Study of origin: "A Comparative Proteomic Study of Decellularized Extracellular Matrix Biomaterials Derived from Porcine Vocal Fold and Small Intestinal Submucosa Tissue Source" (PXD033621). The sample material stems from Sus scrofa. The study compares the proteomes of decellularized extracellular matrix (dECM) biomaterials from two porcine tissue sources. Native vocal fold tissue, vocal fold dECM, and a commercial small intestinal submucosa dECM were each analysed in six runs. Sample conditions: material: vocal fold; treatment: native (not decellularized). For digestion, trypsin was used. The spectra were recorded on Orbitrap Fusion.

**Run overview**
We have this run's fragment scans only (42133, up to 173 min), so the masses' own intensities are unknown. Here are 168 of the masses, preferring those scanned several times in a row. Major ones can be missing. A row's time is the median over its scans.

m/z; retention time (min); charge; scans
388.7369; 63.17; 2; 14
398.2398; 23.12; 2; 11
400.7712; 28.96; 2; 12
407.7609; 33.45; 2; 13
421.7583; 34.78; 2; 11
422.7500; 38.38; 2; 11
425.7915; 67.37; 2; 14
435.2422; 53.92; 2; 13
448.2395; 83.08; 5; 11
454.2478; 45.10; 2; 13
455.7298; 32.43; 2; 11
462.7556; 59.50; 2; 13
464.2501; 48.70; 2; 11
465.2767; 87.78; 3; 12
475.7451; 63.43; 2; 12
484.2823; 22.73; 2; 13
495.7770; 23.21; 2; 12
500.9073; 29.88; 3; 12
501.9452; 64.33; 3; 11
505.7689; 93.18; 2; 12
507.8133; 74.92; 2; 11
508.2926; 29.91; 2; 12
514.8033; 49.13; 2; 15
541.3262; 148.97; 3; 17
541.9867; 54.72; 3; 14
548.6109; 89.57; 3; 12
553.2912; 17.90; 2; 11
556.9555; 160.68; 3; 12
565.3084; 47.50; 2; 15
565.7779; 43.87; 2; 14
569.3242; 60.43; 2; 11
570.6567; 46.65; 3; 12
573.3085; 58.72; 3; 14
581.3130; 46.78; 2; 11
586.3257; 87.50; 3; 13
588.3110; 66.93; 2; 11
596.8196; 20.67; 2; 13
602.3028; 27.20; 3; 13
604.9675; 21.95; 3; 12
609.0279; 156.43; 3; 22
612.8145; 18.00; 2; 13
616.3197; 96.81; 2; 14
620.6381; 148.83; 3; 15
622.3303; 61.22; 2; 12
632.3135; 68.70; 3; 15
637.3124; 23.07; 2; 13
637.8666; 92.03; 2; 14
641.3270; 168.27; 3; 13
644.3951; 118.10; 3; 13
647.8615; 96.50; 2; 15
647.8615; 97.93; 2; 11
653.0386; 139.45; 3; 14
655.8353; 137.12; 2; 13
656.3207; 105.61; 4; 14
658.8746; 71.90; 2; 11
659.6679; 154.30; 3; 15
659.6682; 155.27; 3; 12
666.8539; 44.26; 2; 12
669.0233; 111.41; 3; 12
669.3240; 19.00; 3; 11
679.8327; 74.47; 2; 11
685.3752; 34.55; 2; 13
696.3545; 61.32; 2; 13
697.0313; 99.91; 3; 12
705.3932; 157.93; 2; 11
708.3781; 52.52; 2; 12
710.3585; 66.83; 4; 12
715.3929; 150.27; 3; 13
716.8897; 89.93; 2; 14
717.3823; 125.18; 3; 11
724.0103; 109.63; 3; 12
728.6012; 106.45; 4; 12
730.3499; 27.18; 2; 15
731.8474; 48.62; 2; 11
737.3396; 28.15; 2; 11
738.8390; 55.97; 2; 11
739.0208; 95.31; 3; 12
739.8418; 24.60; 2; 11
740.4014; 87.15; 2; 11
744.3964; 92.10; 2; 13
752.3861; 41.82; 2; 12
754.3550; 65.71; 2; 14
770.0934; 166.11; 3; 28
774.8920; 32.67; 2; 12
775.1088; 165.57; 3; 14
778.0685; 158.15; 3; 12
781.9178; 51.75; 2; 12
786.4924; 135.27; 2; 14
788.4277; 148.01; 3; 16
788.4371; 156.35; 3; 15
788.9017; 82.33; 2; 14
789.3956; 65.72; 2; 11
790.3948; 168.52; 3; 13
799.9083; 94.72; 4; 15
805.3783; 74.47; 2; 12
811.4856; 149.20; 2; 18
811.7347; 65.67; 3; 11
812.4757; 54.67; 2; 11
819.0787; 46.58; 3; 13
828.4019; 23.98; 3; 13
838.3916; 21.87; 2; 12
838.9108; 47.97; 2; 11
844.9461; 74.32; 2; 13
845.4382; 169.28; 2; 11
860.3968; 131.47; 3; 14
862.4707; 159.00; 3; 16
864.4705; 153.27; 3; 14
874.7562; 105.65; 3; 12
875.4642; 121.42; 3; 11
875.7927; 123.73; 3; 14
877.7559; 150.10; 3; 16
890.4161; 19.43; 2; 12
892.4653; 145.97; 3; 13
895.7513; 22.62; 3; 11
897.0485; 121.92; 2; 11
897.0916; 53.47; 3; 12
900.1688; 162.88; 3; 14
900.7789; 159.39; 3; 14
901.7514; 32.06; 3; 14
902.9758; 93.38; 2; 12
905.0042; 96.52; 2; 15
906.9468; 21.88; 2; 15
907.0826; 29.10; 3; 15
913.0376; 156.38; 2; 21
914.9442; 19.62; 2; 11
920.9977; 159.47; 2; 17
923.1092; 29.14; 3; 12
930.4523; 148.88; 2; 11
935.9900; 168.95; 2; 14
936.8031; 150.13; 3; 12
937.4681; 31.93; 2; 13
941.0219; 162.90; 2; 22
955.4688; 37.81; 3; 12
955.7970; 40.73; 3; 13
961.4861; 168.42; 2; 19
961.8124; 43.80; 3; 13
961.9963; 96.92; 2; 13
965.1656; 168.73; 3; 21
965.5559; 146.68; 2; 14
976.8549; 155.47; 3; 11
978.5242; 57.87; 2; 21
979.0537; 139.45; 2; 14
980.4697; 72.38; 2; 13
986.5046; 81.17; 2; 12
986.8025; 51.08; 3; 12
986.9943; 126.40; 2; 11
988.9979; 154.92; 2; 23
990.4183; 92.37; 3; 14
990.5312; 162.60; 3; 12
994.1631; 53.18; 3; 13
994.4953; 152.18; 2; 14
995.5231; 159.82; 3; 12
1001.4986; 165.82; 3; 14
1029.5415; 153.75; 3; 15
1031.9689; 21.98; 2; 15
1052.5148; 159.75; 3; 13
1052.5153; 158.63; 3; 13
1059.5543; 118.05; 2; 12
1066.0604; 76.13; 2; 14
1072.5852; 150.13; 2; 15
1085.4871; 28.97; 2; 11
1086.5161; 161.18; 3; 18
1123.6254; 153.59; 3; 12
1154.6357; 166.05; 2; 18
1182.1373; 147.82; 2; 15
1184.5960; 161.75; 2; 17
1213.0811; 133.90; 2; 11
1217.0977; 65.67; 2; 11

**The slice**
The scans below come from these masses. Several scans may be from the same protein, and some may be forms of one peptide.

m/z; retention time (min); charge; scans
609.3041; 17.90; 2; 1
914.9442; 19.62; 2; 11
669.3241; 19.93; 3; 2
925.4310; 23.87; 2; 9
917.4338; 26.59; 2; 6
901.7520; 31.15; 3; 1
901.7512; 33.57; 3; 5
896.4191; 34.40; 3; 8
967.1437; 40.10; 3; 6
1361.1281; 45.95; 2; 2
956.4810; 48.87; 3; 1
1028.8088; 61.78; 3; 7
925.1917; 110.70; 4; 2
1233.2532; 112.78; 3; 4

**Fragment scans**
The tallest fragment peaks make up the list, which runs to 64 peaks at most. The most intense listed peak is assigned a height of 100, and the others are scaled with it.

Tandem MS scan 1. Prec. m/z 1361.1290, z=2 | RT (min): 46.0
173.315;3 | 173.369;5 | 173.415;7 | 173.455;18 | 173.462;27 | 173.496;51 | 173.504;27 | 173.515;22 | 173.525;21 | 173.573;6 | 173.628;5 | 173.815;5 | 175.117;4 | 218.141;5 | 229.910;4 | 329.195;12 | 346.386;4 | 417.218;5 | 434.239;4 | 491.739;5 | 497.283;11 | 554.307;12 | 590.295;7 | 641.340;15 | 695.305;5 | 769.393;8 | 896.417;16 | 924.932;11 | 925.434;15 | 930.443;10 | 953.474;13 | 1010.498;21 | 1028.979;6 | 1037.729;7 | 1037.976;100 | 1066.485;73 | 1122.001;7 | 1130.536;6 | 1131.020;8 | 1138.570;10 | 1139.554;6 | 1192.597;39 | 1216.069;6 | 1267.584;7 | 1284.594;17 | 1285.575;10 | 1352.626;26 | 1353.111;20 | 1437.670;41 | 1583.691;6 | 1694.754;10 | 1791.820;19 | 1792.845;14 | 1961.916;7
Proposed sequence: GFSGLQGP[Oxidation]P[Oxidation]GPP[Oxidation]GSP[Oxidation]GEQGPSGASGPAGPR
Probability: 70%
Protein: Collagen type I alpha 1 chain (COL1A1, A0A8D1NJM6), if the peptide is right
Annotated peaks: y1 (175.117) | y3 (329.195) | y5 (497.283) | y6 (554.307) | b6 (590.295) | y7 (641.340) | y9 (769.393) | y20(2+) (896.417) | y21(2+) (924.932) | y21(2+) isotope (925.434) | b10 (930.443) | y11 (953.474) | y12 (1010.498) | y23-H2O(2+) (1028.979) | y23(2+) (1037.976) | y24(2+) (1066.485) | y25-NH3(2+) (1122.001) | y25(2+) (1130.536) | y13 (1138.570) | y14 (1267.584) | b14 (1284.594) | precursor-NH3(2+) (1352.626) | y16 (1437.670) | b17 (1583.691) | y19 (1694.754) | y20 (1791.820) | y22 (1961.916)

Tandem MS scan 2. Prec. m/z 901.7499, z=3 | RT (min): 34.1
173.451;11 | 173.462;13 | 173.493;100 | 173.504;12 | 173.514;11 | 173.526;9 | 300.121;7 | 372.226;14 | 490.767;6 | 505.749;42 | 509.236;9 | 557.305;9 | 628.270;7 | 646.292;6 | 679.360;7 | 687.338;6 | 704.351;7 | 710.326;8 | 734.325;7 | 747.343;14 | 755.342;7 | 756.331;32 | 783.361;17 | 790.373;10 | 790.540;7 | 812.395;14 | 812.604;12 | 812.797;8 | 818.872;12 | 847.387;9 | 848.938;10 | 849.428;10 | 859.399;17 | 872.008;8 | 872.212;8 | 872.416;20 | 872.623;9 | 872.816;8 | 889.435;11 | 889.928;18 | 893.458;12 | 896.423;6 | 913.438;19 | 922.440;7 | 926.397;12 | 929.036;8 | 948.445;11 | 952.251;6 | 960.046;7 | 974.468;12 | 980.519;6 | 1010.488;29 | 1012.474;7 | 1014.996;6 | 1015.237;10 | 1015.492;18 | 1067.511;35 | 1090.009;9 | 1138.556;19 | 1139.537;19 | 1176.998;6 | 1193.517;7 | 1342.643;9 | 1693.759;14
Proposed sequence: GAP[Oxidation]GDRGEP[Oxidation]GPP[Oxidation]GPAGFAGPP[Oxidation]GADGQPGAK
Probability: 35%
Protein: Collagen type I alpha 1 chain (COL1A1, A0A8D1NJM6), if the peptide is right
Annotated peaks: internal GEP[Oxidation] (300.121) | y4 (372.226) | y11(2+) (505.749) | y6 (557.305) | internal P[Oxidation]GDRGE (628.270) | b8 (756.331) | b17(2+) (783.361) | b18(2+) (818.872) | b19(2+) (847.387) | y20(2+) (889.435) | y10-NH3 (896.423) | y10 (913.438) | b10 (926.397) | y22(2+) (974.468) | y11 (1010.488) | y12 (1067.511) | y13 (1138.556) | b13 (1193.517) | y15 (1342.643) | b19 (1693.759)

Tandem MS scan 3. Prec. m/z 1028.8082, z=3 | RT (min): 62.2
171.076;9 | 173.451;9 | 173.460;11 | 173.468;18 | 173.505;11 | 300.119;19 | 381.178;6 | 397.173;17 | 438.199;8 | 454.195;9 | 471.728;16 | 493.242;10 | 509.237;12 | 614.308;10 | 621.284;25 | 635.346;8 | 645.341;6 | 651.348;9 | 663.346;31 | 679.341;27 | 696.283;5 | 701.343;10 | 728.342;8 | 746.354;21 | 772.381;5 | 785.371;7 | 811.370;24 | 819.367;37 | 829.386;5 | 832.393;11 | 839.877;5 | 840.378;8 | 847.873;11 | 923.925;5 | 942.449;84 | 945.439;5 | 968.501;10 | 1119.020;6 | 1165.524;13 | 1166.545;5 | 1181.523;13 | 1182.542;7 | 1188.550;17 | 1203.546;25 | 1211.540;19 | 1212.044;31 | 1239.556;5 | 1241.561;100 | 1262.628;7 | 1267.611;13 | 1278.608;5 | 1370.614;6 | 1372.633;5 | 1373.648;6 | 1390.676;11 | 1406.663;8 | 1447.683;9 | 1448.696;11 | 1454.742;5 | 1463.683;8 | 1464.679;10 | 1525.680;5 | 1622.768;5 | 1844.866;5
Proposed sequence: GLP[Oxidation]GPPGAP[Oxidation]GPQGFQGP[Oxidation]PGEP[Oxidation]GEP[Oxidation]GASGPMGPR
Probability: 25%
Protein: Collagen type I alpha 1 chain (COL1A1, A0A8D1NJM6), if the peptide is right
Annotated peaks: internal P[Oxidation]G (171.076) | internal GEP[Oxidation] (300.119) | internal P[Oxidation]PGE (397.173) | internal PGEP[Oxidation]G (454.195) | y10(2+) (471.728) | internal P[Oxidation]GPPGA (493.242) | y6 (614.308) | y13(2+) (621.284) | b8-H2O (645.341) | b8 (663.346) | y7 (701.343) | y8 (772.381) | y17(2+) (819.367) | y18(2+) (847.873) | y10 (942.449) | y25(2+) (1211.540) | y25(2+) isotope (1212.044) | y13 (1241.561) | b14 (1262.628) | y14 (1370.614) | y29(2+) (1372.633) | b15-NH3 (1373.648) | b15 (1390.676) | b16 (1447.683) | b16 isotope (1448.696)

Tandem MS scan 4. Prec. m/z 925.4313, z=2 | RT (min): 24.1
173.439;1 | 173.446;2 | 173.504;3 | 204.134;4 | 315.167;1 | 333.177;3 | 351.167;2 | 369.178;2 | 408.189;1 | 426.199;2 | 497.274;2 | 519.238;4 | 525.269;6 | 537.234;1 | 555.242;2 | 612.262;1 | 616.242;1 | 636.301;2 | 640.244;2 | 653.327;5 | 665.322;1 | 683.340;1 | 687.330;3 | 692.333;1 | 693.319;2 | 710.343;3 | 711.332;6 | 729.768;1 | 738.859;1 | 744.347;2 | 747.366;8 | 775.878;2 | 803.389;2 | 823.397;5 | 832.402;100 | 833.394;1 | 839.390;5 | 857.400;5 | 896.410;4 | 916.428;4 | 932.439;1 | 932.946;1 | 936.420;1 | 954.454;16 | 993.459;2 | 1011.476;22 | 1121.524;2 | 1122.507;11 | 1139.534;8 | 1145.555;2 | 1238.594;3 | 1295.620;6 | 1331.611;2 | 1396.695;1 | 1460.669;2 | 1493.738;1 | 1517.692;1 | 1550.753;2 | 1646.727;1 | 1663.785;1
Proposed sequence: GEP[Oxidation]GPTGVQGPP[Oxidation]GPAGEEGK
Probability: 90%
Protein: Collagen type I alpha 1 chain (COL1A1, A0A8D1NJM6)
Annotated peaks: y2 (204.134) | y3-H2O (315.167) | y3 (333.177) | internal P[Oxidation]GPT (369.178) | internal P[Oxidation]GPTG (426.199) | y5 (519.238) | internal P[Oxidation]GPTGV (525.269) | b6-H2O (537.234) | b6 (555.242) | b7 (612.262) | a8 (683.340) | y7 (687.330) | b8-H2O (693.319) | b8 (711.332) | y16-NH3(2+) (738.859) | y8 (744.347) | y16(2+) (747.366) | y17(2+) (775.878) | y18-H2O(2+) (823.397) | y18(2+) (832.402) | b9 (839.390) | y9 (857.400) | b10 (896.410) | precursor-H2O(2+) (916.428) | y10 (954.454) | b11 (993.459) | y11 (1011.476) | y12-H2O (1121.524) | y12-NH3 (1122.507) | y12 (1139.534) | y13 (1238.594) | y14 (1295.620) | b15 (1331.611) | y16 (1493.738) | b17 (1517.692) | y17 (1550.753) | b18 (1646.727) | y18 (1663.785)

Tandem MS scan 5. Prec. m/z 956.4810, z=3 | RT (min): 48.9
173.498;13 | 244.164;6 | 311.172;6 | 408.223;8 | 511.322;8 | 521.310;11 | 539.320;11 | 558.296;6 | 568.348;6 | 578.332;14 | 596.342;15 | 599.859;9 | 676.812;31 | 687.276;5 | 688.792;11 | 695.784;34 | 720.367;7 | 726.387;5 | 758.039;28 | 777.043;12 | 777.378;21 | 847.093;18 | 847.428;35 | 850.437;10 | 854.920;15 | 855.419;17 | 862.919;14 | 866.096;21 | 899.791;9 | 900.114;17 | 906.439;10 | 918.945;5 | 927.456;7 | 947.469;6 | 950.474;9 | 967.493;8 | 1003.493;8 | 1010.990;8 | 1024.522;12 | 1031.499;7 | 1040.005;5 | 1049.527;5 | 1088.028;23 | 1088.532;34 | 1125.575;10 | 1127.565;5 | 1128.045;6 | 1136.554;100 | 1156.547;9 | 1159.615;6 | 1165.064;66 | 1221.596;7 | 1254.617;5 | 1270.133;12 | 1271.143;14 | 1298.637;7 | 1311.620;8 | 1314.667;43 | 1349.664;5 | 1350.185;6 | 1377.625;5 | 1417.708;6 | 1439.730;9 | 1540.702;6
Proposed sequence: GLTGPIGPP[Oxidation]GPAGAPGDKGETGPSGPAGPTGAR
Probability: 65%
Also possible: GLTGPIGPPGP[Oxidation]AGAPGDKGETGPSGPAGPTGAR - 5%
The fragments leave the site open.
Protein: Collagen type I alpha 1 chain (COL1A1, A0A8D1NJM6), if the peptide is right
Annotated peaks, taking the likeliest candidate: a3 (244.164) | b4-H2O (311.172) | b5-H2O (408.223) | a6 (511.322) | b6-H2O (521.310) | b6 (539.320) | y6 (558.296) | a7 (568.348) | b7-H2O (578.332) | b7 (596.342) | y16(2+) (720.367) | y8 (726.387) | y19(2+) (854.920) | y19(2+) isotope (855.419) | b20-H2O(2+) (862.919) | y30(3+) (866.096) | y21(2+) (918.945) | precursor-H2O(3+) (950.474) | y11 (967.493) | y12 (1024.522) | y24(2+) (1031.499) | y25(2+) (1088.028) | y25(2+) isotope (1088.532) | y13 (1125.575) | y26-H2O(2+) (1127.565) | y26-NH3(2+) (1128.045) | y26(2+) (1136.554) | y27-NH3(2+) (1156.547) | b14 (1159.615) | y27(2+) (1165.064) | y28(2+) (1221.596) | y14 (1254.617) | y29(2+) (1270.133) | y30(2+) (1298.637) | y15 (1311.620) | y16 (1439.730)

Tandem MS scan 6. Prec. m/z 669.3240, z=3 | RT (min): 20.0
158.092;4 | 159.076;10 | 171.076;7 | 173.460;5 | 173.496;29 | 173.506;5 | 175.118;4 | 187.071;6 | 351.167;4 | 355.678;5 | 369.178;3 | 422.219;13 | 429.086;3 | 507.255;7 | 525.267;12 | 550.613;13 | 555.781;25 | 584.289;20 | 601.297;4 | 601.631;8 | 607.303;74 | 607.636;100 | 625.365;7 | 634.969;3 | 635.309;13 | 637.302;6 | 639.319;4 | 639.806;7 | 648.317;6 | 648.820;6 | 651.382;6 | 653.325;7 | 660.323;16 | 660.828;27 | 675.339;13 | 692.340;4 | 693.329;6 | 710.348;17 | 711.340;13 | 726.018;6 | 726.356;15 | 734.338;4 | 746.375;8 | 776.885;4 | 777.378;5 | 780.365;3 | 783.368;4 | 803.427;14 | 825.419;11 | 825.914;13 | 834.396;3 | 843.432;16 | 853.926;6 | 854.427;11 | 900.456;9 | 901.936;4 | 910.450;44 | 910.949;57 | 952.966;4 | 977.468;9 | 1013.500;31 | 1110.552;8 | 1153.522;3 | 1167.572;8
Compared with scan 4, this peptide measures about 156.10 Da heavier. The peaks in common include that scan's b8. Shifted by that mass: that scan's y5 to 675.339 (y6 here), y7 to 843.432 (y8 here), y8 to 900.456 (y9 here), y9 to 1013.500 (y10 here), y10 to 1110.552 (y11 here).
Proposed sequence: GEP[Oxidation]GPTGVQGPP[Oxidation]GPAGEEGKR
Probability: 90%
Protein: Collagen type I alpha 1 chain (COL1A1, A0A8D1NJM6)
Annotated peaks: y1-NH3 (158.092) | a2 (159.076) | y1 (175.118) | b2 (187.071) | internal P[Oxidation]GPT (369.178) | y8(2+) (422.219) | y10(2+) (507.255) | internal P[Oxidation]GPTGV (525.267) | y11(2+) (555.781) | y12(2+) (584.289) | y5-NH3 (601.297) | y19(3+) (607.303) | y19(3+) isotope (607.636) | y13-H2O(2+) (639.319) | y13-NH3(2+) (639.806) | y13(2+) (648.317) | y13(2+) isotope (648.820) | y6 (675.339) | b8-H2O (693.329) | b8 (711.340) | y15(2+) (726.356) | y7 (746.375) | y16(2+) (776.885) | y17(2+) (825.419) | y17(2+) isotope (825.914) | y8 (843.432) | y18(2+) (853.926) | y18(2+) isotope (854.427) | y9 (900.456) | y19-NH3(2+) (901.936) | y19(2+) (910.450) | y19(2+) isotope (910.949) | y10 (1013.500) | y11 (1110.552) | y12 (1167.572)

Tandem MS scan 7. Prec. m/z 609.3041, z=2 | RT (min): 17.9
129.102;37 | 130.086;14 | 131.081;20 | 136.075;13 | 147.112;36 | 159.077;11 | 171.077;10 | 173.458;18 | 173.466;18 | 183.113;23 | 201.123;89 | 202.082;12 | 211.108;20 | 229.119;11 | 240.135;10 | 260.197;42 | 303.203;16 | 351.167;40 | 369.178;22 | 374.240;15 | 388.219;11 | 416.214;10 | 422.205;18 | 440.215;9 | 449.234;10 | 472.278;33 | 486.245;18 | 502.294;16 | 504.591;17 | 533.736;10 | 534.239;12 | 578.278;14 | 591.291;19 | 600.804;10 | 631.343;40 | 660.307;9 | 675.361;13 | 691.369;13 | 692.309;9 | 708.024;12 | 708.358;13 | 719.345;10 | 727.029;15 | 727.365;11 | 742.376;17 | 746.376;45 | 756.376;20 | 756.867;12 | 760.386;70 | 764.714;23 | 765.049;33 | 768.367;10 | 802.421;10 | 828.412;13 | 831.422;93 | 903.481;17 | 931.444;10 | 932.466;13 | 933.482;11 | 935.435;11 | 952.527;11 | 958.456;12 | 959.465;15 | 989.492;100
Proposed sequence: EVGTAEEQAGVK
Probability: 99%
Protein: Obscurin (A0A480NF45)
Annotated peaks: y1-H2O (129.102) | y1-NH3 (130.086) | internal GT-CO (131.081) | y1 (147.112) | internal GT (159.077) | a2 (201.123) | b2-H2O (211.108) | b2 (229.119) | y3 (303.203) | b4-H2O (369.178) | y4 (374.240) | y8(2+) (416.214) | b5-H2O (440.215) | y10-H2O(2+) (486.245) | y5 (502.294) | y6 (631.343) | y7-H2O (742.376) | y7 (760.386) | y8 (831.422) | y9 (932.466) | y10 (989.492)

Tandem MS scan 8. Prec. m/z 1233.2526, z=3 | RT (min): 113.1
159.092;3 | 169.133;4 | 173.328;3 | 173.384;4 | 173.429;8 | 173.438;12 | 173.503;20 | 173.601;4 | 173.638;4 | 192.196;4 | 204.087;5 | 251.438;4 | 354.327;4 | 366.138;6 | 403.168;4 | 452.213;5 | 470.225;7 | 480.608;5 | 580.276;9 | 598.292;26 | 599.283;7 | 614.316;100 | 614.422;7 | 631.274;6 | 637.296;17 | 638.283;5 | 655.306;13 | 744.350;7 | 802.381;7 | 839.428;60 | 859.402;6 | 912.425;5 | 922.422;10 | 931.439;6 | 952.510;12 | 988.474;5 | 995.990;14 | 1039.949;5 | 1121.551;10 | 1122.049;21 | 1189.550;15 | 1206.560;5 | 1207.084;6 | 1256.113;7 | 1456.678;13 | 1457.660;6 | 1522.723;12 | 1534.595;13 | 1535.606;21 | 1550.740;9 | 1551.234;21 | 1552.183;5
Proposed sequence: TGDAGPVGPP[Oxidation]GP[Oxidation]PGPP[Oxidation]GPPGPPSGGFDFSFLPQP[Oxidation]PQEK
Probability: 15%
Also possible: TGDAGPVGP[Oxidation]PGPP[Oxidation]GPP[Oxidation]GPPGPPSGGFDFSFLPQP[Oxidation]PQEK - 15%
The fragments leave the site open.
Protein: Collagen type I alpha 1 chain (COL1A1, A0A8D1NJM6), if the peptide is right
Annotated peaks, taking the likeliest candidate: b7-H2O (580.276) | b7 (598.292) | y5 (614.316) | b8-H2O (637.296) | b8 (655.306) | y7 (839.428) | b11 (922.422) | y8 (952.510) | y18(2+) (995.990) | y21(2+) (1121.551) | y21(2+) isotope (1122.049) | b14 (1189.550) | b17 (1456.678) | y31(2+) (1550.740) | y31(2+) isotope (1551.234)

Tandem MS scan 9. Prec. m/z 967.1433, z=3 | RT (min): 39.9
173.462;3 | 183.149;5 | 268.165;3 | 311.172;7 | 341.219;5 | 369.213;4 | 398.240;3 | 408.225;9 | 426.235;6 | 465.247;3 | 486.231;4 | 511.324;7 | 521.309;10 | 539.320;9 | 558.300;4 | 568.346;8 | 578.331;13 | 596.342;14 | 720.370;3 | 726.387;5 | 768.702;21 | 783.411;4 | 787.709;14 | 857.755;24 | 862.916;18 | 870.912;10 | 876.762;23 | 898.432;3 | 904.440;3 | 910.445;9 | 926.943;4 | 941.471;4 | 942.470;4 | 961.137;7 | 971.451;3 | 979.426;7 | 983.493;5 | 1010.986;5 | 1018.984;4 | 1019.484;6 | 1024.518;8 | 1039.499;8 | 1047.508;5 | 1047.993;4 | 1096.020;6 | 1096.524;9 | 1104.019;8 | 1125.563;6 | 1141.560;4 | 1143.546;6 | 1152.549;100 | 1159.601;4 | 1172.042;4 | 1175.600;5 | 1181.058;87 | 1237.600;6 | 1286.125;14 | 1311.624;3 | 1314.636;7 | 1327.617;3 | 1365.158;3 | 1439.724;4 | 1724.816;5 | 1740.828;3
Proposed sequence: none found

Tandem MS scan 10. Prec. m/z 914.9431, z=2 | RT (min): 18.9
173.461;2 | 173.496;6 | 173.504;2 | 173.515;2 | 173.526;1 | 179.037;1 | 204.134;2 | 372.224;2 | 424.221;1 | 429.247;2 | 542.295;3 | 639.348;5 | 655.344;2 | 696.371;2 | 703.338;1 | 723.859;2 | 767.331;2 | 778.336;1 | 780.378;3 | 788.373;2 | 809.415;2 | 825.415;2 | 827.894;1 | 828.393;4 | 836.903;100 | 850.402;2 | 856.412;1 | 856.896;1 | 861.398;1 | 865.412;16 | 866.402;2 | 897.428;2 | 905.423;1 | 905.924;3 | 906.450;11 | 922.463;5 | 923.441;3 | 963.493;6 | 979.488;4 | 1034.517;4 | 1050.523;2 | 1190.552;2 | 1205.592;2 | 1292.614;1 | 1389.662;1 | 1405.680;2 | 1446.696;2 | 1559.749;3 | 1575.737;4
Proposed sequence: VGPP[Oxidation]GP[Oxidation]SGNAGPP[Oxidation]GPP[Oxidation]GPAGK
Probability: 60%
Also possible: VGP[Oxidation]P[Oxidation]GPSGNAGPP[Oxidation]GPP[Oxidation]GPAGK - 5%
The fragments leave the site open.
Protein: Collagen type I alpha 1 chain (COL1A1, A0A8D1NJM6), if the peptide is right
Annotated peaks, taking the likeliest candidate: y2 (204.134) | y4 (372.224) | b5 (424.221) | y5 (429.247) | y6 (542.295) | y7 (639.348) | y8 (696.371) | y16(2+) (703.338) | b9-NH3 (778.336) | y18(2+) (788.373) | y9 (809.415) | y19-H2O(2+) (827.894) | y19-NH3(2+) (828.393) | y19(2+) (836.903) | y20-H2O(2+) (856.412) | y20-NH3(2+) (856.896) | y20(2+) (865.412) | b10 (866.402) | b11-H2O (905.423) | y11 (963.493) | y12 (1034.517) | b14 (1190.552) | y14 (1205.592) | y15 (1292.614) | y16 (1405.680) | y18 (1575.737)

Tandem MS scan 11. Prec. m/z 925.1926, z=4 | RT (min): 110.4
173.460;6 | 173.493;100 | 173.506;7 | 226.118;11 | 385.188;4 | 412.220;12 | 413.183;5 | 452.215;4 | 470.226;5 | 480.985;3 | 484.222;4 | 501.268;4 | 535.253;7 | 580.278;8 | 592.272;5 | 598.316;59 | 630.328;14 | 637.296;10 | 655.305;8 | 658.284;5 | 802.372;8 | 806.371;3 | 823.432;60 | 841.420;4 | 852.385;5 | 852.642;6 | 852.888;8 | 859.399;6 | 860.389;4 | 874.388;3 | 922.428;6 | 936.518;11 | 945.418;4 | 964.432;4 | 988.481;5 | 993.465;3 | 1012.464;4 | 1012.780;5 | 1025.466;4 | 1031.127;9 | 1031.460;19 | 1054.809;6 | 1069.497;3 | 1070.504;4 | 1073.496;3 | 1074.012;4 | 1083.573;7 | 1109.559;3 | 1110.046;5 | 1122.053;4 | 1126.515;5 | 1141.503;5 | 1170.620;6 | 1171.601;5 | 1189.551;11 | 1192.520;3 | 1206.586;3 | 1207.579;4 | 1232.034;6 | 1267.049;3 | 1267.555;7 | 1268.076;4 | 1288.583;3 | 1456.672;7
Proposed sequence: TGDAGPVGPP[Oxidation]GP[Oxidation]PGPP[Oxidation]GP[Oxidation]PGPPSGGFDFSFLPQPPQEK
Probability: 10%
Also possible: TGDAGPVGP[Oxidation]PGPP[Oxidation]GPP[Oxidation]GP[Oxidation]PGPPSGGFDFSFLPQPPQEK - 10%; TGDAGPVGP[Oxidation]PGP[Oxidation]PGPP[Oxidation]GPP[Oxidation]GPPSGGFDFSFLPQPPQEK - 10%
The fragments leave the site open.
Protein: Collagen type I alpha 1 chain (COL1A1, A0A8D1NJM6), if the peptide is right
Annotated peaks, taking the likeliest candidate: internal AGP (226.118) | y7(2+) (412.220) | internal PPQE (452.215) | y4 (501.268) | internal PP[Oxidation]GP[Oxidation]PG (535.253) | b7-H2O (580.278) | y5 (598.316) | b8-H2O (637.296) | b8 (655.305) | y7 (823.432) | b11 (922.428) | y8 (936.518) | y10 (1170.620) | b14 (1189.551) | y23(2+) (1206.586) | b17 (1456.672)

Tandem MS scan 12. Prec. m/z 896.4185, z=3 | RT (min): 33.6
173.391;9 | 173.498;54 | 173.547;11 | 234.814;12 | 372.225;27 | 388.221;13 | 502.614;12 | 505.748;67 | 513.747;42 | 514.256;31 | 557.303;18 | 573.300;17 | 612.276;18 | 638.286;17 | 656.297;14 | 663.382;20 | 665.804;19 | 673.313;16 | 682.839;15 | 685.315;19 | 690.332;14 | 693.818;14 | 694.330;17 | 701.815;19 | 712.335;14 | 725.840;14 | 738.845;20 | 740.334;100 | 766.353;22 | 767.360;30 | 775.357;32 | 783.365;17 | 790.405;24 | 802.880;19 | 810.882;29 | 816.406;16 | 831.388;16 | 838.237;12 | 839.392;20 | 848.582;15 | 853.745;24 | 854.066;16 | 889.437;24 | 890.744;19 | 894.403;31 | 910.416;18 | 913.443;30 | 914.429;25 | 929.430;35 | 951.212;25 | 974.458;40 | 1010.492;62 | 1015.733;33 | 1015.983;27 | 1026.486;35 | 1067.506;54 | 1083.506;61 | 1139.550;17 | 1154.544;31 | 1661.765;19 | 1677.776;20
Proposed sequence: GAPGDRGEP[Oxidation]GPPGPAGFAGPP[Oxidation]GADGQP[Oxidation]GAK
Probability: 20%
Also possible: GAPGDRGEPGPP[Oxidation]GPAGFAGPP[Oxidation]GADGQP[Oxidation]GAK - 15%
The fragments leave the site open.
Protein: Collagen type I alpha 1 chain (COL1A1, A0A8D1NJM6), if the peptide is right
Annotated peaks, taking the likeliest candidate: y4 (388.221) | y11(2+) (513.747) | y6 (573.300) | internal PGDRGE (612.276) | b16-NH3(2+) (685.315) | b16(2+) (693.818) | a8 (712.335) | b8 (740.334) | b17(2+) (767.360) | y18-H2O(2+) (783.365) | b18(2+) (802.880) | b19(2+) (831.388) | y20(2+) (889.437) | precursor-NH3(3+) (890.744) | b10 (910.416) | y10 (929.430) | y22(2+) (974.458) | y11 (1026.486) | y24(2+) (1067.506) | y12 (1083.506) | y13 (1154.544) | b19 (1661.765)

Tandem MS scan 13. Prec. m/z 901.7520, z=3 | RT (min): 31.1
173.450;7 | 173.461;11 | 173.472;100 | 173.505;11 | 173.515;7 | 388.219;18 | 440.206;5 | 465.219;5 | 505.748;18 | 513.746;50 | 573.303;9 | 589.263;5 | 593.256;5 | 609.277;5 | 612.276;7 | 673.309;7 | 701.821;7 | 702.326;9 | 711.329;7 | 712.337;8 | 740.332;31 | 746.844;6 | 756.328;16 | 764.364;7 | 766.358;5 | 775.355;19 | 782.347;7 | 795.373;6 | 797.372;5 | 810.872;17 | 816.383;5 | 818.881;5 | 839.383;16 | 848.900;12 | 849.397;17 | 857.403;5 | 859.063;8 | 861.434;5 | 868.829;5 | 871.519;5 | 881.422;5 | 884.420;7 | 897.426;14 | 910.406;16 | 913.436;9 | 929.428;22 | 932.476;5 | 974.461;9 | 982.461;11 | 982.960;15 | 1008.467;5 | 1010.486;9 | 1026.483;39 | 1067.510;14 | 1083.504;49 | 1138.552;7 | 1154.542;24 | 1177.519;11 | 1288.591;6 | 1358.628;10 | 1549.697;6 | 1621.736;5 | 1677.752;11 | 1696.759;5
Proposed sequence: GAP[Oxidation]GDRGEPGPP[Oxidation]GPAGFAGPP[Oxidation]GADGQP[Oxidation]GAK
Probability: 20%
Also possible: GAPGDRGEP[Oxidation]GPP[Oxidation]GPAGFAGPP[Oxidation]GADGQP[Oxidation]GAK - 15%
The fragments leave the site open.
Protein: Collagen type I alpha 1 chain (COL1A1, A0A8D1NJM6), if the peptide is right
Annotated peaks, taking the likeliest candidate: y4 (388.219) | y10(2+) (465.219) | y11(2+) (513.746) | y6 (573.303) | b13(2+) (589.263) | b7-H2O (609.277) | b15(2+) (673.309) | b16(2+) (701.821) | b16(2+) isotope (702.326) | b8 (756.328) | b17-H2O(2+) (766.358) | b17(2+) (775.355) | b18(2+) (810.872) | y9 (816.383) | b19(2+) (839.383) | y19(2+) (848.900) | y19(2+) isotope (849.397) | y28(3+) (859.063) | y20(2+) (897.426) | b10 (910.406) | y10 (929.428) | y22(2+) (974.461) | b23(2+) (1008.467) | y11 (1026.483) | y12 (1083.504) | y13 (1154.542) | b13 (1177.519) | y15 (1358.628) | b17 (1549.697) | b19 (1677.752)

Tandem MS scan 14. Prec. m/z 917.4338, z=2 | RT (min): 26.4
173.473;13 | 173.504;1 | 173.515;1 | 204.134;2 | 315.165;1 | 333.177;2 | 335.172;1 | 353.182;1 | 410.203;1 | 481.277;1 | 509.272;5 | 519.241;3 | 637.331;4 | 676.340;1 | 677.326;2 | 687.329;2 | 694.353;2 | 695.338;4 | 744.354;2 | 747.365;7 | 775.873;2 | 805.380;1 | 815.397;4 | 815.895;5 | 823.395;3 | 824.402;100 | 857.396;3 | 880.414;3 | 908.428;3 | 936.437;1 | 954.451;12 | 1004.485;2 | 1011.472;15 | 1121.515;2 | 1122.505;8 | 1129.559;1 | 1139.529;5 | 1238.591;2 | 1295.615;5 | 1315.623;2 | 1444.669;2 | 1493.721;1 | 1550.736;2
Compared with scan 4, this peptide measures about 15.99 Da lighter. Shared peaks include that scan's y11, y12, y13, y14, y16, y16(2+), y17 and y17(2+). Shifted by that mass, divided by the ion's charge: that scan's b8 to 695.338, b9 to 823.395, b10 to 880.414, b15 to 1315.623, y18(2+) to 824.402.
Proposed sequence: GEPGPTGVQGPP[Oxidation]GPAGEEGK
Probability: 90%
Protein: Collagen type I alpha 1 chain (COL1A1, A0A8D1NJM6)
Annotated peaks: y2 (204.134) | y3-H2O (315.165) | y3 (333.177) | internal PGPT (353.182) | internal PGPTG (410.203) | internal PGPTGV (509.272) | y5 (519.241) | b8-H2O (677.326) | y7 (687.329) | b8 (695.338) | y8 (744.354) | y16(2+) (747.365) | y17(2+) (775.873) | b9-H2O (805.380) | y18-H2O(2+) (815.397) | y18-NH3(2+) (815.895) | b9 (823.395) | y18(2+) (824.402) | y9 (857.396) | b10 (880.414) | precursor-H2O(2+) (908.428) | y10-H2O (936.437) | y10 (954.451) | y11 (1011.472) | y12-H2O (1121.515) | y12-NH3 (1122.505) | y12 (1139.529) | y13 (1238.591) | y14 (1295.615) | b15 (1315.623) | y16 (1493.721) | y17 (1550.736)

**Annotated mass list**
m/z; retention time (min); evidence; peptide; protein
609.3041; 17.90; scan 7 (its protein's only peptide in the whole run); EVGTAEEQAGVK; Obscurin (A0A480NF45) (rests on one peptide)
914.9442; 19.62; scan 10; VGPP[Oxidation]GP[Oxidation]SGNAGPP[Oxidation]GPP[Oxidation]GPAGK (uncertain); COL1A1, if the peptide is right
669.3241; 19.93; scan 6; GEP[Oxidation]GPTGVQGPP[Oxidation]GPAGEEGKR; COL1A1
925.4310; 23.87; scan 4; GEP[Oxidation]GPTGVQGPP[Oxidation]GPAGEEGK; COL1A1
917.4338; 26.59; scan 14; GEPGPTGVQGPP[Oxidation]GPAGEEGK; COL1A1
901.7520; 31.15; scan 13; GAP[Oxidation]GDRGEPGPP[Oxidation]GPAGFAGPP[Oxidation]GADGQP[Oxidation]GAK (only a guess); COL1A1, if the peptide is right
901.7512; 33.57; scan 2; GAP[Oxidation]GDRGEP[Oxidation]GPP[Oxidation]GPAGFAGPP[Oxidation]GADGQPGAK (only a guess); COL1A1, if the peptide is right
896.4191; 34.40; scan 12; GAPGDRGEP[Oxidation]GPPGPAGFAGPP[Oxidation]GADGQP[Oxidation]GAK (only a guess); COL1A1, if the peptide is right
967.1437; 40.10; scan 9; unlabelled; -
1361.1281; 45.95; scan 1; GFSGLQGP[Oxidation]P[Oxidation]GPP[Oxidation]GSP[Oxidation]GEQGPSGASGPAGPR (uncertain); COL1A1, if the peptide is right
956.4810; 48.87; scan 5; GLTGPIGPP[Oxidation]GPAGAPGDKGETGPSGPAGPTGAR (uncertain); COL1A1, if the peptide is right
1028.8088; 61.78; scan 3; GLP[Oxidation]GPPGAP[Oxidation]GPQGFQGP[Oxidation]PGEP[Oxidation]GEP[Oxidation]GASGPMGPR (only a guess); COL1A1, if the peptide is right
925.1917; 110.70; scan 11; TGDAGPVGPP[Oxidation]GP[Oxidation]PGPP[Oxidation]GP[Oxidation]PGPPSGGFDFSFLPQPPQEK (only a guess); COL1A1, if the peptide is right
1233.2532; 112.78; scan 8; TGDAGPVGPP[Oxidation]GP[Oxidation]PGPP[Oxidation]GPPGPPSGGFDFSFLPQP[Oxidation]PQEK (only a guess); COL1A1, if the peptide is right

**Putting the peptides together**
- Scans 4, 6 and 14: 2 peptides of Collagen type I alpha 1 chain (COL1A1, A0A8D1NJM6). These scans cover residues 451-471 of its 1486 residues. Scans 1, 2, 3, 5, 8, 10, 11, 12 and 13 may belong here too.